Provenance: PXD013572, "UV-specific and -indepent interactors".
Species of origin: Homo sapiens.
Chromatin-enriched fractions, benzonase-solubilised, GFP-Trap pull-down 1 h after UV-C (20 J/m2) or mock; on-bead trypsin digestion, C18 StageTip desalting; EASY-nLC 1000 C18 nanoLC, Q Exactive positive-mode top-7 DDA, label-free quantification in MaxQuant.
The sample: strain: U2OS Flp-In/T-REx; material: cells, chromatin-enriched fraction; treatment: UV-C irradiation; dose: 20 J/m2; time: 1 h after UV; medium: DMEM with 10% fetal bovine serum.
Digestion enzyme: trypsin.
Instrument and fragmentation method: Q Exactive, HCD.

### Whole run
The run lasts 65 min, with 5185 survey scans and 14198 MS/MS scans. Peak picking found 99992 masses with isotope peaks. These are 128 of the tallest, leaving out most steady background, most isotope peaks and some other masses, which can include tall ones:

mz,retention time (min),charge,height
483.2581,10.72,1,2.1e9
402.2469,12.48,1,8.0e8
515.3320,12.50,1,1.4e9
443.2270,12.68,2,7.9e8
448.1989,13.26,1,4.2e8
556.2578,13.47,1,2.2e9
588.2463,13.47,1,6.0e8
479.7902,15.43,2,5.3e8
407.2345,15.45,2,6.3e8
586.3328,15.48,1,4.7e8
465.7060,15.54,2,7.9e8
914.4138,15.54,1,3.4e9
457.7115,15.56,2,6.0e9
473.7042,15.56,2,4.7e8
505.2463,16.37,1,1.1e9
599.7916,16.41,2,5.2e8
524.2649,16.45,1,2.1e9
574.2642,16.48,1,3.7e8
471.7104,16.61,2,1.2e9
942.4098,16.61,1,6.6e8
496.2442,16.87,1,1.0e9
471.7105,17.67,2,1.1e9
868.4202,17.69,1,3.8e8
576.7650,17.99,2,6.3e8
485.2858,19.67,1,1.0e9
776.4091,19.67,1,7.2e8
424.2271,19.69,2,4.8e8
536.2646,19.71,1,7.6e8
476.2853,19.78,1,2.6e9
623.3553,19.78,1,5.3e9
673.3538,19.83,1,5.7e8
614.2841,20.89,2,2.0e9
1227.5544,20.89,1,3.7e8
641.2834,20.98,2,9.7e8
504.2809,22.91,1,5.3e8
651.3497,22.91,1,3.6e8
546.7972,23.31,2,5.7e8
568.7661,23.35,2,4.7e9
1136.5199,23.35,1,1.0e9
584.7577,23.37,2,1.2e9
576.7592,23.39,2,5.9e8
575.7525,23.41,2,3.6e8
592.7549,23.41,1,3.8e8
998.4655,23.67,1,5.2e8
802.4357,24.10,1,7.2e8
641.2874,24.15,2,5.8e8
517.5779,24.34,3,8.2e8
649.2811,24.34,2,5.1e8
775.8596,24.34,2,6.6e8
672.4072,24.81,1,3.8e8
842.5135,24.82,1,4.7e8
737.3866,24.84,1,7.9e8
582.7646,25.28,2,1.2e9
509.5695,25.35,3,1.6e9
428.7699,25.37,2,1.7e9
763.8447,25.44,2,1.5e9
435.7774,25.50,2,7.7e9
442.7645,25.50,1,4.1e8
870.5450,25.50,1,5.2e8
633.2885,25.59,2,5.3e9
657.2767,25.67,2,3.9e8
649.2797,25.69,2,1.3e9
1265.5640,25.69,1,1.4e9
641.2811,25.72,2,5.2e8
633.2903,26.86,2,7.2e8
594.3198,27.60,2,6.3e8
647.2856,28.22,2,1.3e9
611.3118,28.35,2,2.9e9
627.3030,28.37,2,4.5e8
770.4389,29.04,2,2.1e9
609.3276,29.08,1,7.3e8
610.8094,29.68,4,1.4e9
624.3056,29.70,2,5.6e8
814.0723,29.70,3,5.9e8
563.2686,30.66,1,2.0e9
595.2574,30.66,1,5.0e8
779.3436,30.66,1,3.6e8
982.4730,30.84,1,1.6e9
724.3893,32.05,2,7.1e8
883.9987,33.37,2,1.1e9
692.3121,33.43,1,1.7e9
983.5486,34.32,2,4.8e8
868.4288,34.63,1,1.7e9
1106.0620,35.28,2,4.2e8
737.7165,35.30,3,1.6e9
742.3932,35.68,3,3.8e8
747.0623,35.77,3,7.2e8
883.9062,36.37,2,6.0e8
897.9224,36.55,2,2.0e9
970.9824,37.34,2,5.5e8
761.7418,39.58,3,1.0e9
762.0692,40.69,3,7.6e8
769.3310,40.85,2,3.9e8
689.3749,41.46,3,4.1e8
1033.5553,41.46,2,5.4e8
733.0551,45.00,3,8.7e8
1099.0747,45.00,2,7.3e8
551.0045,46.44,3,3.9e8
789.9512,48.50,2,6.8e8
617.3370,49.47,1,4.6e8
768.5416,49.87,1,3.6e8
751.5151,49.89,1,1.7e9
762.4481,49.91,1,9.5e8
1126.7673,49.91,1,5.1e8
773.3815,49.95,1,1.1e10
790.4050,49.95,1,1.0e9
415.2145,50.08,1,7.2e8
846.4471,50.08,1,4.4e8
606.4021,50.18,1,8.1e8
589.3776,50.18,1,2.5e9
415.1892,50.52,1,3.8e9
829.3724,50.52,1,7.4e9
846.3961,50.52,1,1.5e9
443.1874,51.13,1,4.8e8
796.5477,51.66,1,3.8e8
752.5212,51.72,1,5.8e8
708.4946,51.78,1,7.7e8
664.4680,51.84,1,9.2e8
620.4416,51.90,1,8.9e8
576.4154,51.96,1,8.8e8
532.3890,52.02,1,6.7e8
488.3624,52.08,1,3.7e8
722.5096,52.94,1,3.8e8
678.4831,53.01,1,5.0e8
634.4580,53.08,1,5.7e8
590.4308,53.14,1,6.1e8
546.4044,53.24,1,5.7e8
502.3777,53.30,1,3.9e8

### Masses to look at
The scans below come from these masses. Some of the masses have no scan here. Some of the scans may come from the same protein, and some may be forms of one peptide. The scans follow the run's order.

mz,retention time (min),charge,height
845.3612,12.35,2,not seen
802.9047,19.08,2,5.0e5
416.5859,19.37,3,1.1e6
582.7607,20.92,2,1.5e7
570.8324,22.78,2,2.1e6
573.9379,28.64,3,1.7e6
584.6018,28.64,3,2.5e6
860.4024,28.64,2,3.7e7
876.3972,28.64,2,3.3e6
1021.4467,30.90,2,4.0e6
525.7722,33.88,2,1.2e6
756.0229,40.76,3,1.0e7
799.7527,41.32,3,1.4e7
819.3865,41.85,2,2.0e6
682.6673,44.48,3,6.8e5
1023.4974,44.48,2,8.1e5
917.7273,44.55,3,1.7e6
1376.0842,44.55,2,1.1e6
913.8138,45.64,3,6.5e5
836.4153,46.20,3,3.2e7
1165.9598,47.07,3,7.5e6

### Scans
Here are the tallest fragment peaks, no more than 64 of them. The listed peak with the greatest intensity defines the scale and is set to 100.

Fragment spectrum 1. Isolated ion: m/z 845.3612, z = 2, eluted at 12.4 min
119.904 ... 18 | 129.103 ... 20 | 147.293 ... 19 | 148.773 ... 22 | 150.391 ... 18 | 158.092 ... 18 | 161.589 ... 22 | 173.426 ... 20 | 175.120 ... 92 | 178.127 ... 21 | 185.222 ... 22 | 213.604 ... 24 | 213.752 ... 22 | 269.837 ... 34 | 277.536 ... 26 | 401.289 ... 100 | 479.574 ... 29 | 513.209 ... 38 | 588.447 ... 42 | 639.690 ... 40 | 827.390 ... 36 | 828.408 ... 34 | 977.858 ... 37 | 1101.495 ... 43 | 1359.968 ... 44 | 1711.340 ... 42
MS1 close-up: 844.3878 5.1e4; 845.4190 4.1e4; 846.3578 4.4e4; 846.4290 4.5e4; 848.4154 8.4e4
Proposed peptide: none found

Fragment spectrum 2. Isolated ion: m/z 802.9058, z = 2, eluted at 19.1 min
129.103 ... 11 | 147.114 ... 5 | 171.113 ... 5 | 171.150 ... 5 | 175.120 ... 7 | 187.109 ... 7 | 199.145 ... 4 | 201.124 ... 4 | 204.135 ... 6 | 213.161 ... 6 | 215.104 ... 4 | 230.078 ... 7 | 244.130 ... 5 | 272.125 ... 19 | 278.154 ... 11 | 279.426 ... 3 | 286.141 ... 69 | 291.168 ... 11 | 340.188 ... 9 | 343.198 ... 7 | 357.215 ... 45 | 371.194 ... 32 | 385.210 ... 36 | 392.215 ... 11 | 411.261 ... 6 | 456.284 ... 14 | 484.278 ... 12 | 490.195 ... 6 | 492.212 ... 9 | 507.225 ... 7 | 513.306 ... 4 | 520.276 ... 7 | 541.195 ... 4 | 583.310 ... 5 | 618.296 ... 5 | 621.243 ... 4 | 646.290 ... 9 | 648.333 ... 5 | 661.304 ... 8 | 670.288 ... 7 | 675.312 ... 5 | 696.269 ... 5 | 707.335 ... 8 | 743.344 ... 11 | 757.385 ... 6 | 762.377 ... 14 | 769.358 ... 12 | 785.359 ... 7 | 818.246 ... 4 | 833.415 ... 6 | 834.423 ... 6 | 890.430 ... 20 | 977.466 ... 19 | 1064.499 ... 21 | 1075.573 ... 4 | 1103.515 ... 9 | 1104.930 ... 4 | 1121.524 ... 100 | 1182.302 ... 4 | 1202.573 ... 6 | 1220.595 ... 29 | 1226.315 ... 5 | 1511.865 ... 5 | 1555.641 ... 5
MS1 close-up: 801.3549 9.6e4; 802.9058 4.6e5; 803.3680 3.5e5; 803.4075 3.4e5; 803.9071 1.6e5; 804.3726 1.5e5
Proposed peptide: IGDVVGSSGANQQTSGK (very high)
Fragment ions: 129.103 -> y1-H2O | 147.114 -> y1 | 171.113 -> b2 | 171.150 -> internal VV-CO | 187.109 -> y2-NH3 | 199.145 -> internal VV | 204.135 -> y2 | 215.104 -> internal DV | 244.130 -> internal VGS | 272.125 -> internal GDV | 286.141 -> b3 | 291.168 -> y3 | 343.198 -> internal VVGS | 357.215 -> a4 | 371.194 -> internal GDVV | 385.210 -> b4 | 392.215 -> y4 | 456.284 -> a5 | 484.278 -> b5 | 520.276 -> y5 | 648.333 -> y6 | 762.377 -> y7 | 833.415 -> y8 | 834.423 -> y8 13C | 890.430 -> y9 | 977.466 -> y10 | 1064.499 -> y11 | 1103.515 -> y12-H2O | 1121.524 -> y12 | 1202.573 -> y13-H2O | 1220.595 -> y13

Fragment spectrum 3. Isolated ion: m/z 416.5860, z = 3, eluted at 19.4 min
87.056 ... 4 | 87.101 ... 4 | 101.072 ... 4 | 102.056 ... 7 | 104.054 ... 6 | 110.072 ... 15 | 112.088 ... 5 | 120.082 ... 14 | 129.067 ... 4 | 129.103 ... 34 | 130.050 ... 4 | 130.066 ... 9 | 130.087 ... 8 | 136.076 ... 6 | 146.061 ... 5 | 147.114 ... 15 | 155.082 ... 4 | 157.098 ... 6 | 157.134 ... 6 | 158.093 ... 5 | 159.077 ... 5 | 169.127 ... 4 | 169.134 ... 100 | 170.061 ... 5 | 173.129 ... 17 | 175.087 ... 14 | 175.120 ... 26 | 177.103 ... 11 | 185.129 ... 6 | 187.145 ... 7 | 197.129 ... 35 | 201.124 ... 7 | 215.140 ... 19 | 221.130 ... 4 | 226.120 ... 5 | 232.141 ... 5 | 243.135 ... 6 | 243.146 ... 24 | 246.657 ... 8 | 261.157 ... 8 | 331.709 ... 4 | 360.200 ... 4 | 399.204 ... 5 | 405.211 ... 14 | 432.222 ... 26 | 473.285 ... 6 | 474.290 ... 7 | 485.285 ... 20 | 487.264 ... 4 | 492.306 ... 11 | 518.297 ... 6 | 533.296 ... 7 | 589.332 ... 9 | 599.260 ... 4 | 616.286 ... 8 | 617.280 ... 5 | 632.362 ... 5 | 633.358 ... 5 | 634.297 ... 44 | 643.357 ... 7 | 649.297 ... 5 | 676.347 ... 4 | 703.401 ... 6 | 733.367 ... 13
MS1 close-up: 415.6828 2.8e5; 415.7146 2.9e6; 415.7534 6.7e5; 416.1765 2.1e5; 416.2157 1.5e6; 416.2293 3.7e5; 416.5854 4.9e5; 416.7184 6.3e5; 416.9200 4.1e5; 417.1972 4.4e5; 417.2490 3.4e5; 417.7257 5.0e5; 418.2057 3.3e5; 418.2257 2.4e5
Proposed peptide: RVVHLGVGTPGR (high)
Fragment ions: 110.072 -> imm(H) | 112.088 -> imm(R-NH3) | 158.093 -> y1-NH3 | 175.120 -> y1 | 232.141 -> y2 | 246.657 -> b4^2+ | 331.709 -> b6^2+ | 487.264 -> y5 | 492.306 -> b4 | 643.357 -> y7

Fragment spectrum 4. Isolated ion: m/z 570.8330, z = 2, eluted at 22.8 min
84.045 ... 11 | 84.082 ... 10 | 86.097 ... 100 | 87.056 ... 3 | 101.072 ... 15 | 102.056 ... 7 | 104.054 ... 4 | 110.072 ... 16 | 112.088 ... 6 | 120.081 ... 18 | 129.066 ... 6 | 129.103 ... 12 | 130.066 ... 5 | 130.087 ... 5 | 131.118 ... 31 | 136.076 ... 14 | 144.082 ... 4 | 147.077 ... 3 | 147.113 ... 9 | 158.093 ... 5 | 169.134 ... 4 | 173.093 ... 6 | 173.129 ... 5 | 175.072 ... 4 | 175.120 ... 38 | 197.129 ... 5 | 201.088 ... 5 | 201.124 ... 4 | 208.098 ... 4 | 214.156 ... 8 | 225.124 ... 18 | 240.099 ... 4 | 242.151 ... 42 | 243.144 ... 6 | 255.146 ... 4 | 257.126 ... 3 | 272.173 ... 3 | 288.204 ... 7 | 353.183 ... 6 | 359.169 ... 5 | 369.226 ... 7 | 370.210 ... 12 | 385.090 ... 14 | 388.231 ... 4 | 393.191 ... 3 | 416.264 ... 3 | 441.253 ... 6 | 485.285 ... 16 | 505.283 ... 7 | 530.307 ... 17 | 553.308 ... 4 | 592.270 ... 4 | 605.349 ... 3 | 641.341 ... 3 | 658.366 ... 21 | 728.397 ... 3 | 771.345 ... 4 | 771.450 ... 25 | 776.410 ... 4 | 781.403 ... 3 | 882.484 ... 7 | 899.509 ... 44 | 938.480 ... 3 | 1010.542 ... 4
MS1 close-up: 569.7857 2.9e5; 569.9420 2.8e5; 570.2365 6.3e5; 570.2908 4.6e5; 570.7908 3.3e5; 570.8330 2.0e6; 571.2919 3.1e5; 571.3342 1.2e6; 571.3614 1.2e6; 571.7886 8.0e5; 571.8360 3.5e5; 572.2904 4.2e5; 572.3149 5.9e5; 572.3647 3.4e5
Proposed peptide: LQQLQNQIR (very high)
Fragment ions: 84.045 -> imm(Q-NH3) | 86.097 -> imm(L/I) | 87.056 -> imm(N) | 101.072 -> imm(Q) | 112.088 -> imm(R-NH3) | 158.093 -> y1-NH3 | 175.120 -> y1 | 214.156 -> a2 | 225.124 -> b2-NH3 | 242.151 -> b2 | 257.126 -> internal QQ | 288.204 -> y2 | 353.183 -> b3-NH3 | 370.210 -> b3 | 416.264 -> y3 | 530.307 -> y4 | 641.341 -> y5-NH3 | 658.366 -> y5 | 771.450 -> y6 | 882.484 -> y7-NH3 | 899.509 -> y7 | 1010.542 -> y8-NH3

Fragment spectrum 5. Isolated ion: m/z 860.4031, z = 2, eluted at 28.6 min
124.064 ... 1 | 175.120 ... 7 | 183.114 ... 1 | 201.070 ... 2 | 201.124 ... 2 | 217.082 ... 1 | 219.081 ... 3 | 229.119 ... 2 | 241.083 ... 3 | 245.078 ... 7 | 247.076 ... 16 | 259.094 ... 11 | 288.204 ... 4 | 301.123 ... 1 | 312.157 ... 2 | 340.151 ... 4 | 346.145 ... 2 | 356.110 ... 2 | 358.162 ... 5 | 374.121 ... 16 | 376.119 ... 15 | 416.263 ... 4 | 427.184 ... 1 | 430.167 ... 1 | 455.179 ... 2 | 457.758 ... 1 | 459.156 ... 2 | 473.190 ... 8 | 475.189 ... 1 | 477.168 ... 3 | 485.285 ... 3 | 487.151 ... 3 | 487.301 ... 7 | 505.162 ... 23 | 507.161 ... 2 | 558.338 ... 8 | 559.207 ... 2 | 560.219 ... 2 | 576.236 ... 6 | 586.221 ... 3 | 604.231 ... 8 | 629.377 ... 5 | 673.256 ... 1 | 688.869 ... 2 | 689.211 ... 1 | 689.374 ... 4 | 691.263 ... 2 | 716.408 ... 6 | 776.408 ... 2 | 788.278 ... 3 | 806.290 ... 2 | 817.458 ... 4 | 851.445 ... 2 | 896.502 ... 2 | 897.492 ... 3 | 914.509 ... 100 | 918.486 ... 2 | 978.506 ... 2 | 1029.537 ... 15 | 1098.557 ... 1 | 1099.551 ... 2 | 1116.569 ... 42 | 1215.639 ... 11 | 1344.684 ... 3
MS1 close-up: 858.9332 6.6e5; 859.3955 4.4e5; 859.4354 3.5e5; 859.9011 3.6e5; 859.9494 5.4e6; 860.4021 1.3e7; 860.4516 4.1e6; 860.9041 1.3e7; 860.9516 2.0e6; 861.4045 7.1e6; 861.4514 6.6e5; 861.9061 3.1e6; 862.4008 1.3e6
Proposed peptide: MDEEVSDPTSAAAQLR (very high)
Fragment ions: 175.120 -> y1 | 201.124 -> internal EV-CO | 217.082 -> internal DE-CO | 219.081 -> a2 | 229.119 -> internal EV | 241.083 -> internal EE-H2O | 245.078 -> internal DE | 247.076 -> b2 | 259.094 -> internal EE | 288.204 -> y2 | 340.151 -> internal EEV-H2O | 356.110 -> internal DEE-H2O | 358.162 -> internal EEV | 374.121 -> internal DEE | 376.119 -> b3 | 416.263 -> y3 | 457.758 -> y9^2+ | 473.190 -> internal DEEV | 477.168 -> a4 | 487.151 -> b4-H2O | 487.301 -> y4 | 505.162 -> b4 | 558.338 -> y5 | 576.236 -> a5 | 586.221 -> b5-H2O | 604.231 -> b5 | 629.377 -> y6 | 673.256 -> b6-H2O | 691.263 -> b6 | 716.408 -> y7 | 788.278 -> b7-H2O | 806.290 -> b7 | 817.458 -> y8 | 896.502 -> y9-H2O | 914.509 -> y9 | 1029.537 -> y10 | 1098.557 -> y11-H2O | 1099.551 -> y11-NH3 | 1116.569 -> y11 | 1215.639 -> y12 | 1344.684 -> y13

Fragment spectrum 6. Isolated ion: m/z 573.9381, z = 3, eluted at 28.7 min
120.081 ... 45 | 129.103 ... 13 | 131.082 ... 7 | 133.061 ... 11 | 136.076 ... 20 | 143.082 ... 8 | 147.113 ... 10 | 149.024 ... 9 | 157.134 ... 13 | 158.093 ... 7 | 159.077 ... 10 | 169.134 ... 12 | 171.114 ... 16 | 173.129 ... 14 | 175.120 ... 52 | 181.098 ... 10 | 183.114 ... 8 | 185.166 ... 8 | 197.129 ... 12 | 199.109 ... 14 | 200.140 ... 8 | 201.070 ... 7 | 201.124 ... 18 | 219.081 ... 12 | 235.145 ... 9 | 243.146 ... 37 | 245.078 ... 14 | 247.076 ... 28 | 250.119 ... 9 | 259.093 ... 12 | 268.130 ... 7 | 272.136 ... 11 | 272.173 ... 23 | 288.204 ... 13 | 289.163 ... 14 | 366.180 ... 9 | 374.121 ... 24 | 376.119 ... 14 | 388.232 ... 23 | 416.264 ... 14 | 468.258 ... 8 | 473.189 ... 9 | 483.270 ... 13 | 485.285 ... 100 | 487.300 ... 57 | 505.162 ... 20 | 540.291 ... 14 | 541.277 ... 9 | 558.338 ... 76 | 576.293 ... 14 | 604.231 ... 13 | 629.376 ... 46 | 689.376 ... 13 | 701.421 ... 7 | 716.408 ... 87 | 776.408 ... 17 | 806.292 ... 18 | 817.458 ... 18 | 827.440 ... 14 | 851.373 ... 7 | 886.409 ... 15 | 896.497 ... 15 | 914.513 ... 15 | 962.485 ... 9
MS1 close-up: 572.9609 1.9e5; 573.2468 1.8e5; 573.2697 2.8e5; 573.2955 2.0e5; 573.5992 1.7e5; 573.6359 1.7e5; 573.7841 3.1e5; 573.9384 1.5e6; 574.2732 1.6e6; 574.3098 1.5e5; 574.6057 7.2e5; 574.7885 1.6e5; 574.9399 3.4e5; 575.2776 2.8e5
Same neutral mass as scan 5, at another charge and at about the same time. The peaks in common include that scan's y2, y3, y4, y5, y6, y7, y8 and y9.
Proposed peptide: MDEEVSDPTSAAAQLR (very high)
Fragment ions: 131.082 -> internal SA-CO | 143.082 -> internal AA | 158.093 -> y1-NH3 | 159.077 -> internal SA | 171.114 -> internal PT-CO | 175.120 -> y1 | 181.098 -> internal PT-H2O | 199.109 -> internal PT | 219.081 -> a2 | 245.078 -> internal DE | 247.076 -> b2 | 259.093 -> internal EE | 288.204 -> y2 | 374.121 -> internal DEE | 376.119 -> b3 | 416.264 -> y3 | 473.189 -> internal DEEV | 487.300 -> y4 | 505.162 -> b4 | 558.338 -> y5 | 604.231 -> b5 | 629.376 -> y6 | 716.408 -> y7 | 806.292 -> b7 | 817.458 -> y8 | 896.497 -> y9-H2O | 914.513 -> y9

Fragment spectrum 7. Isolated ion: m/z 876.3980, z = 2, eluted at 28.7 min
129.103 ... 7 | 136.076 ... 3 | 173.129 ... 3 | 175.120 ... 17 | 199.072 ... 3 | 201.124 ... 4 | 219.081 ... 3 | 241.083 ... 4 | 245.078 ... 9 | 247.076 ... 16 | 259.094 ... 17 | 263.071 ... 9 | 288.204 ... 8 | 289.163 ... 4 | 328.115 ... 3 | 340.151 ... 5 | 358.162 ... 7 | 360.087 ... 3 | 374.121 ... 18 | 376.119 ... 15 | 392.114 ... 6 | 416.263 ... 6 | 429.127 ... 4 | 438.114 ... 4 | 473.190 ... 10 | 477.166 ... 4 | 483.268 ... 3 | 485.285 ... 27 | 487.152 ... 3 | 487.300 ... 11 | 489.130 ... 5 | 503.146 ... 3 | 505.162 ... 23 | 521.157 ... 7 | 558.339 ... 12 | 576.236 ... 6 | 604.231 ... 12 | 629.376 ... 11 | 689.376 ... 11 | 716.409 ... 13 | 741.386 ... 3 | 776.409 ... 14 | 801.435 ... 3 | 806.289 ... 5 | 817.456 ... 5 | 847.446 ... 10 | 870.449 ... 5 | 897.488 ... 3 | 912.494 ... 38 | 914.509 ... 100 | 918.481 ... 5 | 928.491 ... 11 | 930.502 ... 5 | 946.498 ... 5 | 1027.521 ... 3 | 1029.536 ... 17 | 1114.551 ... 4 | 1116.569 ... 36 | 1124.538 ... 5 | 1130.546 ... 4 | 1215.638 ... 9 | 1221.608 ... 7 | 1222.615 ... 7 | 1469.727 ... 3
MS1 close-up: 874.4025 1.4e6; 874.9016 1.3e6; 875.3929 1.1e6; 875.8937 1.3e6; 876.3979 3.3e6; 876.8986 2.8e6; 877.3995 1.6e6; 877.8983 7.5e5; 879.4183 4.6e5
Proposed peptide: no reliable match

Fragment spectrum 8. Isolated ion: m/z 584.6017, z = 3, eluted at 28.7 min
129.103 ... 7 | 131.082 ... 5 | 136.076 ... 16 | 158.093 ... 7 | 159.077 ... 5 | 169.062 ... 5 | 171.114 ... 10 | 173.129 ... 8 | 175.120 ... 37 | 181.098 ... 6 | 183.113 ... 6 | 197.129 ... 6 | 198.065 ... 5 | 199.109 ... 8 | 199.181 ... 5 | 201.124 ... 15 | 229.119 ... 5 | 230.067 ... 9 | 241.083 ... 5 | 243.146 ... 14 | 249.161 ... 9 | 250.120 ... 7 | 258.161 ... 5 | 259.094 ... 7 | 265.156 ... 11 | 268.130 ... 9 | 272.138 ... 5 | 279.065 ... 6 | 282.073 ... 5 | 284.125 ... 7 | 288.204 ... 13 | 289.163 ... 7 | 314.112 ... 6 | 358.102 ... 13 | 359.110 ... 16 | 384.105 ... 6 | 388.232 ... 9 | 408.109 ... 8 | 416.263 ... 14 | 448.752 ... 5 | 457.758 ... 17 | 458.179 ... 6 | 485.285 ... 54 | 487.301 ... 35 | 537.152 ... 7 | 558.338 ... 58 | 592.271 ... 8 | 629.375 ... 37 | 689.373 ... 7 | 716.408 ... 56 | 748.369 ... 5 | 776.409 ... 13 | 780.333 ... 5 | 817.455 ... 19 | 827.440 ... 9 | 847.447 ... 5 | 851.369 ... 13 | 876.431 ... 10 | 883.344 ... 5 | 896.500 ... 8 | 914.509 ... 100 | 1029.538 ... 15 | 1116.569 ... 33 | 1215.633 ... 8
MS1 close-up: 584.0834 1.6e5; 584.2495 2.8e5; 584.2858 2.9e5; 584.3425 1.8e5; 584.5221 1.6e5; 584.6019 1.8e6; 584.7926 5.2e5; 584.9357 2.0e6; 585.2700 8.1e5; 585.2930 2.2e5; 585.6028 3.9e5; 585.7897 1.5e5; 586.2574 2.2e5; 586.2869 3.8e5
Against scan 6, the neutral mass is about 31.99 Da heavier. Shared peaks include scan 6's y2, y3, y4, y5, y6, y7, y8 and y9. Moved by the same mass: that scan's b2 to 279.065, b3 to 408.109, b4 to 537.152.
Proposed peptide: M[Dioxidation]DEEVSDPTSAAAQLR (high)
Fragment ions: 131.082 -> internal SA-CO | 158.093 -> y1-NH3 | 159.077 -> internal SA | 171.114 -> internal PT-CO | 175.120 -> y1 | 181.098 -> internal PT-H2O | 199.109 -> internal PT | 201.124 -> internal EV-CO | 229.119 -> internal EV | 241.083 -> internal EE-H2O | 259.094 -> internal EE | 279.065 -> b2 | 288.204 -> y2 | 408.109 -> b3 | 416.263 -> y3 | 448.752 -> y9-H2O^2+ | 457.758 -> y9^2+ | 487.301 -> y4 | 537.152 -> b4 | 558.338 -> y5 | 629.375 -> y6 | 716.408 -> y7 | 817.455 -> y8 | 896.500 -> y9-H2O | 914.509 -> y9 | 1029.538 -> y10 | 1116.569 -> y11 | 1215.633 -> y12

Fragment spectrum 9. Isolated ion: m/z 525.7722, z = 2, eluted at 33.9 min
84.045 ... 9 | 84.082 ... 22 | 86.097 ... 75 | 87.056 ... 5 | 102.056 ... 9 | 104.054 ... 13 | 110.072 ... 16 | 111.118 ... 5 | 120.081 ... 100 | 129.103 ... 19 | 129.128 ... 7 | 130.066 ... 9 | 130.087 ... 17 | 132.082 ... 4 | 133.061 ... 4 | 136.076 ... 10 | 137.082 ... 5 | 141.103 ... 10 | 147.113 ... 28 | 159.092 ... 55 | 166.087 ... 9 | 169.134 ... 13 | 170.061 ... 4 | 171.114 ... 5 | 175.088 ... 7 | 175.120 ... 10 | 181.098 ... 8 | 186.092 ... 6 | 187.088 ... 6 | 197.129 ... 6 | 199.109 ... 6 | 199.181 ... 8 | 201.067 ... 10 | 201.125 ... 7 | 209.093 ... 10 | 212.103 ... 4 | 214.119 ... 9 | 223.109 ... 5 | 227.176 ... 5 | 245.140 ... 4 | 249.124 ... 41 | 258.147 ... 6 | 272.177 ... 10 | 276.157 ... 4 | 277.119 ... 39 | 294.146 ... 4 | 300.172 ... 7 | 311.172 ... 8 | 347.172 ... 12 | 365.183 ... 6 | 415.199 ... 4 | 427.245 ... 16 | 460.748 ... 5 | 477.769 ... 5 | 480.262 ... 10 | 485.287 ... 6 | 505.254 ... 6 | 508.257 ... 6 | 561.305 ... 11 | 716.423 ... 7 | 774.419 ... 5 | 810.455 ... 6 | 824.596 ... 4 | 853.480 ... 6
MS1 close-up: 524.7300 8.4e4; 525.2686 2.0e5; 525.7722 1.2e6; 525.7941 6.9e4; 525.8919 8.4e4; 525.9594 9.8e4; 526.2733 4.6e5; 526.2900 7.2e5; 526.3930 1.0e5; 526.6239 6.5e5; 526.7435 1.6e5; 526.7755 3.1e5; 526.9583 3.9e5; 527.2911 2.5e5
Proposed peptide: FEVNPVW[Dioxidation]K (high)
Fragment ions: 84.045 -> imm(E-H2O) | 84.082 -> imm(K-NH3) | 87.056 -> imm(N) | 102.056 -> imm(E) | 120.081 -> imm(F) | 129.103 -> y1-H2O | 130.087 -> y1-NH3 | 147.113 -> y1 | 159.092 -> imm(W) | 249.124 -> a2 | 277.119 -> b2 | 311.172 -> internal VNP | 347.172 -> y2-H2O | 365.183 -> y2 | 415.199 -> internal PVW[Dioxidation] | 561.305 -> y4 | 774.419 -> y6

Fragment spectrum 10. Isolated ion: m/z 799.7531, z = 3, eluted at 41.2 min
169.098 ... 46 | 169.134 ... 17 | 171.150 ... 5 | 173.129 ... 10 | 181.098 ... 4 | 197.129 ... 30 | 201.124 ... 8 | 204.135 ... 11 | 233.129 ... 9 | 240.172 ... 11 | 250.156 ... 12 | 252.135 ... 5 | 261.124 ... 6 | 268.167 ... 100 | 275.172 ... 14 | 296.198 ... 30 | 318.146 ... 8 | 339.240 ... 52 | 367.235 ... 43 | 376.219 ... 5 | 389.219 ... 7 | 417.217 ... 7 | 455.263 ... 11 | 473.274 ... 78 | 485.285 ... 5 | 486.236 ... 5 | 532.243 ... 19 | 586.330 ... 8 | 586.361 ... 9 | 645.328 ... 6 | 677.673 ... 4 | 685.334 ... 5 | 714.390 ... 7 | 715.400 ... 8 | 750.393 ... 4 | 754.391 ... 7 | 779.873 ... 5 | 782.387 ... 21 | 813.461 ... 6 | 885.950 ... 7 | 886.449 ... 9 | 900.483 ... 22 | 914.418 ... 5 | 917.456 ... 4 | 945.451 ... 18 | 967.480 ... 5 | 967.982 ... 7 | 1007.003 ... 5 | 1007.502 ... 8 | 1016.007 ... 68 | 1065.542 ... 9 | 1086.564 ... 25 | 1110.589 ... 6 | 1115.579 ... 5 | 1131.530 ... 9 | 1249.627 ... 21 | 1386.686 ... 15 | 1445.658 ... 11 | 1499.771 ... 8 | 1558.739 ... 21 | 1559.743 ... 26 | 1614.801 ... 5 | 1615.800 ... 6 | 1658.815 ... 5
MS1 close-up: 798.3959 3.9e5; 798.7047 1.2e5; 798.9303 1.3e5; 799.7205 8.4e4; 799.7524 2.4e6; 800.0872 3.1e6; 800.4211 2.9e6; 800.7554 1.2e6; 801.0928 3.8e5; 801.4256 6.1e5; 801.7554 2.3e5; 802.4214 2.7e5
Proposed peptide: APVVPYGVDLHYWGQELPTAGK (very high)
Fragment ions: 169.098 -> b2 | 169.134 -> internal PV-CO | 197.129 -> internal PV | 204.135 -> y2 | 233.129 -> internal PY-CO | 240.172 -> a3 | 250.156 -> b3-H2O | 261.124 -> internal PY | 268.167 -> b3 | 275.172 -> y3 | 296.198 -> internal PVV | 318.146 -> internal PYG | 339.240 -> a4 | 367.235 -> b4 | 376.219 -> y4 | 417.217 -> internal VPYG | 455.263 -> y5-H2O | 473.274 -> y5 | 532.243 -> internal PYGVD | 586.361 -> y6 | 645.328 -> internal PYGVDL | 685.334 -> y12-NH3^2+ | 715.400 -> y7 | 750.393 -> y13^2+ | 885.950 -> y16^2+ | 886.449 -> y16^2+ 13C | 900.483 -> y9 | 967.480 -> y17^2+ | 967.982 -> y17^2+ 13C | 1007.003 -> y18-H2O^2+ | 1007.502 -> y18-NH3^2+ | 1016.007 -> y18^2+ | 1065.542 -> y19^2+ | 1086.564 -> y10 | 1249.627 -> y11 | 1386.686 -> y12 | 1499.771 -> y13 | 1614.801 -> y14 | 1615.800 -> y14 13C

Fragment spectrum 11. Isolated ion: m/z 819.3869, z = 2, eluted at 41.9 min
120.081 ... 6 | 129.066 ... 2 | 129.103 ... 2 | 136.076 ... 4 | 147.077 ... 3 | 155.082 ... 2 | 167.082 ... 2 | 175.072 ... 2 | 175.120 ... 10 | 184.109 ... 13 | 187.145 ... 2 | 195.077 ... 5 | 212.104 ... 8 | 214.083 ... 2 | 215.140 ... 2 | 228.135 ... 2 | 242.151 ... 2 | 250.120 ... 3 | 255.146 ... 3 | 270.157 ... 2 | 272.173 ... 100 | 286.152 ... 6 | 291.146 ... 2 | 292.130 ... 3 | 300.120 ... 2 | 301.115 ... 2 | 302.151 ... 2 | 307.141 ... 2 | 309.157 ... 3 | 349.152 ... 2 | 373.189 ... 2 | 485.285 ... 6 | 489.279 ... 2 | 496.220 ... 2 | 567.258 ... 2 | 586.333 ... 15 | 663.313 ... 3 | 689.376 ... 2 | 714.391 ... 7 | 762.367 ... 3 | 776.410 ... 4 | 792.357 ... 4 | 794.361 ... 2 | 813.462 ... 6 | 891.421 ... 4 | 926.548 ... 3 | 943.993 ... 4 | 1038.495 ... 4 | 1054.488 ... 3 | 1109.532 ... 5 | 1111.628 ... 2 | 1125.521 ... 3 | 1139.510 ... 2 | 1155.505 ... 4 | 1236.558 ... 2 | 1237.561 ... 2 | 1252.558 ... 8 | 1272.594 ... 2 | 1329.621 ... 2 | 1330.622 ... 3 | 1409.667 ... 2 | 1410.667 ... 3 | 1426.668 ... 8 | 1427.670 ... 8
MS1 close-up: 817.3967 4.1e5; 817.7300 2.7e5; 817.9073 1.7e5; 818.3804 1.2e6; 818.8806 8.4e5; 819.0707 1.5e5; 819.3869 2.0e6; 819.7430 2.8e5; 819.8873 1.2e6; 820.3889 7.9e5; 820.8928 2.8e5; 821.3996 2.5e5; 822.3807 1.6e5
Proposed peptide: unknown

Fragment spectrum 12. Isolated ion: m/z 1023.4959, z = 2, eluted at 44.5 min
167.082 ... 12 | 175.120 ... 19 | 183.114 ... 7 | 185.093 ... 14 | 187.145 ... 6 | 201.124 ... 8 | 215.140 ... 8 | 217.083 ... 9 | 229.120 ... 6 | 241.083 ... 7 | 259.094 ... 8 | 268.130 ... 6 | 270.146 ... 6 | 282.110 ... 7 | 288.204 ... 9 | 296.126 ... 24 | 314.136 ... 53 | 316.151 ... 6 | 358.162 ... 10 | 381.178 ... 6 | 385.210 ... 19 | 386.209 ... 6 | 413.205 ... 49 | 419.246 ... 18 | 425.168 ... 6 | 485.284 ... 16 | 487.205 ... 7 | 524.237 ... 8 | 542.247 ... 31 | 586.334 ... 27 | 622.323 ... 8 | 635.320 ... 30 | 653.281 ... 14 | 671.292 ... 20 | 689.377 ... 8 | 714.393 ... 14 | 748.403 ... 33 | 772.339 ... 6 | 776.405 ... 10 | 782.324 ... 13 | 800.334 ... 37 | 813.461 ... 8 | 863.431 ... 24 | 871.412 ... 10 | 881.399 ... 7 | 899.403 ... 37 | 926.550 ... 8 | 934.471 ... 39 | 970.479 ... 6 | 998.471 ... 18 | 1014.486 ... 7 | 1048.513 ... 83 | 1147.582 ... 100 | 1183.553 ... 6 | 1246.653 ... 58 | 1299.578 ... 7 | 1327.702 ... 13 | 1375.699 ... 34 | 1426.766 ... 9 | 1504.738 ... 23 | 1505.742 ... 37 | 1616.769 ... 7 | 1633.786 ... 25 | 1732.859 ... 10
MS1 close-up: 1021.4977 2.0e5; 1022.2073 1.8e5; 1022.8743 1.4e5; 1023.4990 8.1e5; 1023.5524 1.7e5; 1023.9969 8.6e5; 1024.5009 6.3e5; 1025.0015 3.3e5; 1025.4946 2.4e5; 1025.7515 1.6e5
Proposed peptide: PSEVEEEVVNADISEMLR (very high)
Fragment ions: 167.082 -> b2-H2O | 175.120 -> y1 | 183.114 -> internal IS-H2O | 185.093 -> b2 | 201.124 -> internal IS | 217.083 -> internal SE | 229.120 -> internal EV | 241.083 -> internal EE-H2O | 259.094 -> internal EE | 288.204 -> y2 | 296.126 -> b3-H2O | 314.136 -> b3 | 316.151 -> internal SEV | 358.162 -> internal EVE | 385.210 -> a4 | 413.205 -> b4 | 419.246 -> y3 | 487.205 -> internal EVEE | 524.237 -> b5-H2O | 542.247 -> b5 | 635.320 -> y5 | 653.281 -> b6-H2O | 671.292 -> b6 | 748.403 -> y6 | 772.339 -> a7 | 782.324 -> b7-H2O | 800.334 -> b7 | 863.431 -> y7 | 871.412 -> a8 | 881.399 -> b8-H2O | 899.403 -> b8 | 934.471 -> y8 | 970.479 -> a9 | 998.471 -> b9 | 1014.486 -> parent-H2O^2+ | 1048.513 -> y9 | 1147.582 -> y10 | 1183.553 -> b11 | 1246.653 -> y11 | 1375.699 -> y12 | 1504.738 -> y13 | 1505.742 -> y13 13C | 1633.786 -> y14 | 1732.859 -> y15

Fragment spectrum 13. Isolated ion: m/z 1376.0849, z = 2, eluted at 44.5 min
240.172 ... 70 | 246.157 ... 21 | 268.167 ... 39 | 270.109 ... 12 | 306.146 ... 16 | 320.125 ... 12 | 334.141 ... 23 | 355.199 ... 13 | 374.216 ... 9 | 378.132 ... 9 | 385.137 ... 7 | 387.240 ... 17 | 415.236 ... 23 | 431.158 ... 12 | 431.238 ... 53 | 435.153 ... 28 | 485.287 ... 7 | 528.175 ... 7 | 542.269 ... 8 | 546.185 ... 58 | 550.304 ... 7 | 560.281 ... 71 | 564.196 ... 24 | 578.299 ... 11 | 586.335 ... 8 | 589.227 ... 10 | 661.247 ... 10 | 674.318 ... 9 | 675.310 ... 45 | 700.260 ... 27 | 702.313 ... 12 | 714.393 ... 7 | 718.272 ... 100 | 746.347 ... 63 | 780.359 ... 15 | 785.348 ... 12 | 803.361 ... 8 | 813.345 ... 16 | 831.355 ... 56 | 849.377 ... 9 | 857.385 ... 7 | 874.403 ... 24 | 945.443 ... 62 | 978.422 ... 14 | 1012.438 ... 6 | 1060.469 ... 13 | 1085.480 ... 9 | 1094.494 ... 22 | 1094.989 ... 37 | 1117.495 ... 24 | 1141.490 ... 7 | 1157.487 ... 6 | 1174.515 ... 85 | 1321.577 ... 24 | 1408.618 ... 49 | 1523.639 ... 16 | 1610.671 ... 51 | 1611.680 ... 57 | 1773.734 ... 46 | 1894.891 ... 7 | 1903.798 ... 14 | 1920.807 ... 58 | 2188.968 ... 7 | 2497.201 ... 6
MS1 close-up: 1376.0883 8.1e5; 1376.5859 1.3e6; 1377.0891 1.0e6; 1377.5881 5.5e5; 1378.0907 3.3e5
Proposed peptide: [Acetyl]-SGFDDPGIFYSDSFGGDAQADEGQAR (very high)
Fragment ions: 246.157 -> y2 | 268.167 -> internal PGI | 270.109 -> internal DPG | 306.146 -> a3 | 320.125 -> internal GFD | 334.141 -> b3 | 374.216 -> y3 | 378.132 -> internal FDD | 385.137 -> internal DDPG | 415.236 -> internal PGIF | 431.158 -> b4-H2O | 431.238 -> y4 | 435.153 -> internal GFDD | 542.269 -> y5-H2O | 546.185 -> b5-H2O | 560.281 -> y5 | 564.196 -> b5 | 578.299 -> internal PGIFY | 661.247 -> b6 | 675.310 -> y6 | 700.260 -> b7-H2O | 718.272 -> b7 | 746.347 -> y7 | 803.361 -> a8 | 813.345 -> b8-H2O | 831.355 -> b8 | 857.385 -> y8-NH3 | 874.403 -> y8 | 945.443 -> y9 | 978.422 -> b9 | 1060.469 -> y10 | 1085.480 -> y21-H2O^2+ | 1094.494 -> y21^2+ | 1094.989 -> y21^2+ 13C | 1117.495 -> y11 | 1141.490 -> b10 | 1157.487 -> y12-NH3 | 1174.515 -> y12 | 1321.577 -> y13 | 1408.618 -> y14 | 1523.639 -> y15 | 1610.671 -> y16 | 1611.680 -> y16 13C | 1773.734 -> y17 | 1903.798 -> y18-NH3 | 1920.807 -> y18

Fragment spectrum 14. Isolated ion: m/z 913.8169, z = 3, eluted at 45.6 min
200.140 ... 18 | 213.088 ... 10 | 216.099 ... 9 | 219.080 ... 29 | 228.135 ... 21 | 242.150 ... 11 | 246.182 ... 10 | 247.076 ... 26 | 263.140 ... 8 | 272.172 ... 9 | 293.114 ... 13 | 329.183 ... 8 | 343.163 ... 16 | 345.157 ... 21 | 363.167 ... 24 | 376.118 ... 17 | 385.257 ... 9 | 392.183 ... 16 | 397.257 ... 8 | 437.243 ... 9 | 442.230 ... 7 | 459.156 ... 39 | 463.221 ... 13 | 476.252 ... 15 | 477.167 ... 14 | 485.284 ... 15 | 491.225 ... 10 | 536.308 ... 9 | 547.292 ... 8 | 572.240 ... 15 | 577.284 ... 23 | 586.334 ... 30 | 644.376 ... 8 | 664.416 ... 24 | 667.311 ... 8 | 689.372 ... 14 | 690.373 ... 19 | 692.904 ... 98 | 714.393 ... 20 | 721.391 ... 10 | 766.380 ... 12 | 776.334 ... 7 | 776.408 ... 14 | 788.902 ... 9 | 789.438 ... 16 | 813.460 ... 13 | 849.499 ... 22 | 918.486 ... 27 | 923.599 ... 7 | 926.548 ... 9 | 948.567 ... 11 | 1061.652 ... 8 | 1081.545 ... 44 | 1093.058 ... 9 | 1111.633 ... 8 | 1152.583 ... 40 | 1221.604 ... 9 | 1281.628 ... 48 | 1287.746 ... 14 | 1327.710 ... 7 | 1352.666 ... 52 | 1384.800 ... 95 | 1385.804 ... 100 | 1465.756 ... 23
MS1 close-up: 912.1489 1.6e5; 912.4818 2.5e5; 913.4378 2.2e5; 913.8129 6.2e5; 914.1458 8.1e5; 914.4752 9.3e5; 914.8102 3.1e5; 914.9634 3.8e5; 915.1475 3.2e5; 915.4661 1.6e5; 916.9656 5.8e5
Proposed peptide: DMETIGFAVYEVPPELVGQPAVHLK (high)
Fragment ions: 219.080 -> a2 | 247.076 -> b2 | 376.118 -> b3 | 392.183 -> internal VYE | 397.257 -> y3 | 437.243 -> internal PPEL | 459.156 -> b4-H2O | 463.221 -> internal AVYE | 477.167 -> b4 | 536.308 -> internal PPELV | 572.240 -> b5-H2O | 644.376 -> y12^2+ | 664.416 -> y6 | 692.904 -> y13^2+ | 776.334 -> b7-H2O | 849.499 -> y8 | 948.567 -> y9 | 1061.652 -> y10 | 1287.746 -> y12 | 1384.800 -> y13 | 1385.804 -> y13 13C

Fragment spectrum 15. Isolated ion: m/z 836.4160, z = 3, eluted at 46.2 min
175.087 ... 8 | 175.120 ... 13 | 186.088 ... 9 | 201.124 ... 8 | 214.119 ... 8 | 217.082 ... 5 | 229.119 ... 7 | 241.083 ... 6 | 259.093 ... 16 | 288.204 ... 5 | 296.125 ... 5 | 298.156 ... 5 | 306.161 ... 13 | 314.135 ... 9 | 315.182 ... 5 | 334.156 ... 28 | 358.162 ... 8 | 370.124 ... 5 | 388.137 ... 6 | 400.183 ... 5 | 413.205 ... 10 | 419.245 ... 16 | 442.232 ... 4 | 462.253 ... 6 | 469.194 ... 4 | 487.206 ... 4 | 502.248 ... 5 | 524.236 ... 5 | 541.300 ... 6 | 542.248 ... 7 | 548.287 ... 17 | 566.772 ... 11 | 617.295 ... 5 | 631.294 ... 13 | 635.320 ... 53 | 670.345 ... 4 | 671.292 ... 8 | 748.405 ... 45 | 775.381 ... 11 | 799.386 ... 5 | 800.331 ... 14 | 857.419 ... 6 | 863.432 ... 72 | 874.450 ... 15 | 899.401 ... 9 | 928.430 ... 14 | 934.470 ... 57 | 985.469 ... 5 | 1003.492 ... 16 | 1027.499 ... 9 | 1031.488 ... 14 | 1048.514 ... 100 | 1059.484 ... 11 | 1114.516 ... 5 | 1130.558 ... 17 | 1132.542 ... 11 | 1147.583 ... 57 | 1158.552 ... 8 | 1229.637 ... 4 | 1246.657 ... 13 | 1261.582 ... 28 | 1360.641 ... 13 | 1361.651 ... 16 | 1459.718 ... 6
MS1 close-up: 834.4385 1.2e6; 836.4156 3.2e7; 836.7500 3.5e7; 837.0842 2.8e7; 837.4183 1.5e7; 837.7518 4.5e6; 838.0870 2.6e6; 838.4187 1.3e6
Compared with scan 12, this peptide measures about 461.25 Da heavier. Shared peaks include scan 12's y3, y5, y6, y7, y8, y9, y10 and y11. Shifted by that mass: that scan's b3 to 775.381 (b6 here), b4 to 874.450 (b7 here), b5 to 1003.492 (b8 here), b6 to 1132.542 (b9 here), b7 to 1261.582 (b10 here).
Proposed peptide: FWKPSEVEEEVVNADISEMLR (very high)
Fragment ions: 175.120 -> y1 | 186.088 -> internal NA | 201.124 -> internal IS | 214.119 -> internal VN | 217.082 -> internal SE | 229.119 -> internal EV | 241.083 -> internal EE-H2O | 259.093 -> internal EE | 288.204 -> y2 | 296.125 -> internal PSE-H2O | 306.161 -> a2 | 314.135 -> internal PSE | 315.182 -> internal WK | 334.156 -> b2 | 358.162 -> internal EVE | 370.124 -> internal EEE-H2O | 388.137 -> internal EEE | 400.183 -> internal VNAD | 413.205 -> internal PSEV | 419.245 -> y3 | 442.232 -> internal KPSE | 462.253 -> b3 | 487.206 -> internal EVEE | 502.248 -> b8^2+ | 541.300 -> b4-H2O | 542.248 -> internal PSEVE | 548.287 -> y4 | 566.772 -> b9^2+ | 631.294 -> b10^2+ | 635.320 -> y5 | 671.292 -> internal PSEVEE | 748.405 -> y6 | 775.381 -> b6 | 857.419 -> b7-NH3 | 863.432 -> y7 | 874.450 -> b7 | 934.470 -> y8 | 1003.492 -> b8 | 1031.488 -> y9-NH3 | 1048.514 -> y9 | 1114.516 -> b9-H2O | 1130.558 -> y10-NH3 | 1132.542 -> b9 | 1147.583 -> y10 | 1158.552 -> b20-NH3^2+ | 1246.657 -> y11 | 1261.582 -> b10 | 1360.641 -> b11 | 1361.651 -> b11 13C | 1459.718 -> b12

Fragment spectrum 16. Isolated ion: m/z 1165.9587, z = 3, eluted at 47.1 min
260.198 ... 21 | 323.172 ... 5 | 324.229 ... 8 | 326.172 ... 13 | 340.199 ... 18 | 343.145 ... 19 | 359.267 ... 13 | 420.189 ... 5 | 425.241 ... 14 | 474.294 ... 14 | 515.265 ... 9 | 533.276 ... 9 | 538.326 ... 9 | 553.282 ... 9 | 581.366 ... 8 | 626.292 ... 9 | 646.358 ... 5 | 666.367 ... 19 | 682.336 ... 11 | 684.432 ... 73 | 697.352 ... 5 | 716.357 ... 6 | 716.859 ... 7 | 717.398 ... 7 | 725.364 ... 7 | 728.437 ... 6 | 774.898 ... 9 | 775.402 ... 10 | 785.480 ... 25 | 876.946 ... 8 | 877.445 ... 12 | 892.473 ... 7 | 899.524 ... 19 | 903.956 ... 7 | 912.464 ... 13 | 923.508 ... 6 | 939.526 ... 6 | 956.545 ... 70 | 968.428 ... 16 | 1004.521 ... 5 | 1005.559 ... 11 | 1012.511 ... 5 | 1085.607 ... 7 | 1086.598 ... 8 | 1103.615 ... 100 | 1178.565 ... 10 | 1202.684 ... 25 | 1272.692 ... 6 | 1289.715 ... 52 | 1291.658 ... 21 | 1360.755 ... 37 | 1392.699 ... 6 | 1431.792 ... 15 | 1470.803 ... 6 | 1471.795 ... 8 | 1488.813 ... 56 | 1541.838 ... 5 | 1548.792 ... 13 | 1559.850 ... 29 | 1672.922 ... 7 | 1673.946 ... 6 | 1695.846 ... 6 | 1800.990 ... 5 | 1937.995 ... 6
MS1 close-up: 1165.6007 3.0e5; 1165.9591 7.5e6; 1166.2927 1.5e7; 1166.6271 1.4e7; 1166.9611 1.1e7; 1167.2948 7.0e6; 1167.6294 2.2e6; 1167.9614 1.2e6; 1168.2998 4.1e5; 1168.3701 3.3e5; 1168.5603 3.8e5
Proposed peptide: GDNPNKPMNPLITGVFGAIAGAASVFGNTPLDVIK (very high)
Fragment ions: 260.198 -> y2 | 324.229 -> internal PLI | 326.172 -> internal PLD | 340.199 -> internal PNK | 343.145 -> internal PMN | 359.267 -> y3 | 420.189 -> internal FGNT | 425.241 -> internal PLDV | 474.294 -> y4 | 538.326 -> internal PLDVI | 553.282 -> internal PMNPL | 581.366 -> internal PLITGV | 626.292 -> b6 | 666.367 -> internal PMNPLI | 682.336 -> internal PNKPMN | 684.432 -> y6 | 716.357 -> b14-H2O^2+ | 716.859 -> b14-H2O^2+ 13C | 725.364 -> b14^2+ | 774.898 -> b15^2+ | 775.402 -> b15^2+ 13C | 785.480 -> y7 | 876.946 -> b17^2+ | 877.445 -> b17^2+ 13C | 899.524 -> y8 | 903.956 -> b18-NH3^2+ | 912.464 -> b18^2+ | 939.526 -> y9-NH3 | 956.545 -> y9 | 968.428 -> b9 | 1004.521 -> b20^2+ | 1085.607 -> y10-H2O | 1086.598 -> y10-NH3 | 1103.615 -> y10 | 1178.565 -> b11 | 1202.684 -> y11 | 1272.692 -> y12-NH3 | 1289.715 -> y12 | 1291.658 -> b12 | 1360.755 -> y13 | 1392.699 -> b13 | 1431.792 -> y14 | 1470.803 -> y15-H2O | 1471.795 -> y15-NH3 | 1488.813 -> y15 | 1541.838 -> y16-H2O | 1548.792 -> b15 | 1559.850 -> y16 | 1672.922 -> y17 | 1695.846 -> b16 | 1800.990 -> y19

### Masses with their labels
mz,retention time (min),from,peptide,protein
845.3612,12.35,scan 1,unknown,-
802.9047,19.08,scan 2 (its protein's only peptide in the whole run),IGDVVGSSGANQQTSGK,PLAA (rests on one peptide)
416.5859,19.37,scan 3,RVVHLGVGTPGR,CMSS1
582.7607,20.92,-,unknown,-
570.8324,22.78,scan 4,LQQLQNQIR,PALLD
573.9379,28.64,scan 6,MDEEVSDPTSAAAQLR,UVSSA
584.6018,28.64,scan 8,M[Dioxidation]DEEVSDPTSAAAQLR,UVSSA
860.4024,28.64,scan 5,MDEEVSDPTSAAAQLR,UVSSA
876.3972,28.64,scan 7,unknown,-
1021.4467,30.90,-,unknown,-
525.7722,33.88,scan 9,FEVNPVW[Dioxidation]K,CTPS1
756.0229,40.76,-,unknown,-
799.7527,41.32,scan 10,APVVPYGVDLHYWGQELPTAGK,UVSSA
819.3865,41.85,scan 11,unknown,-
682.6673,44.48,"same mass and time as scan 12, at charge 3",PSEVEEEVVNADISEMLR,UVSSA
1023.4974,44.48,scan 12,PSEVEEEVVNADISEMLR,UVSSA
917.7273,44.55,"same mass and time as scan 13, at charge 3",[Acetyl]-SGFDDPGIFYSDSFGGDAQADEGQAR,MCM5
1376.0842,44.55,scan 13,[Acetyl]-SGFDDPGIFYSDSFGGDAQADEGQAR,MCM5
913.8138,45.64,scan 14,DMETIGFAVYEVPPELVGQPAVHLK,CAPN1
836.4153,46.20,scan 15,FWKPSEVEEEVVNADISEMLR,UVSSA
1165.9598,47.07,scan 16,GDNPNKPMNPLITGVFGAIAGAASVFGNTPLDVIK,SLC25A1

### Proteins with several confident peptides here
- Scans 5, 6, 8, 10, 12 and 15: 4 peptides of UV-stimulated scaffold protein A (UVSSA, Q2YD98). These scans cover residues 450-465, 499-520 and 530-550 of its 709 residues.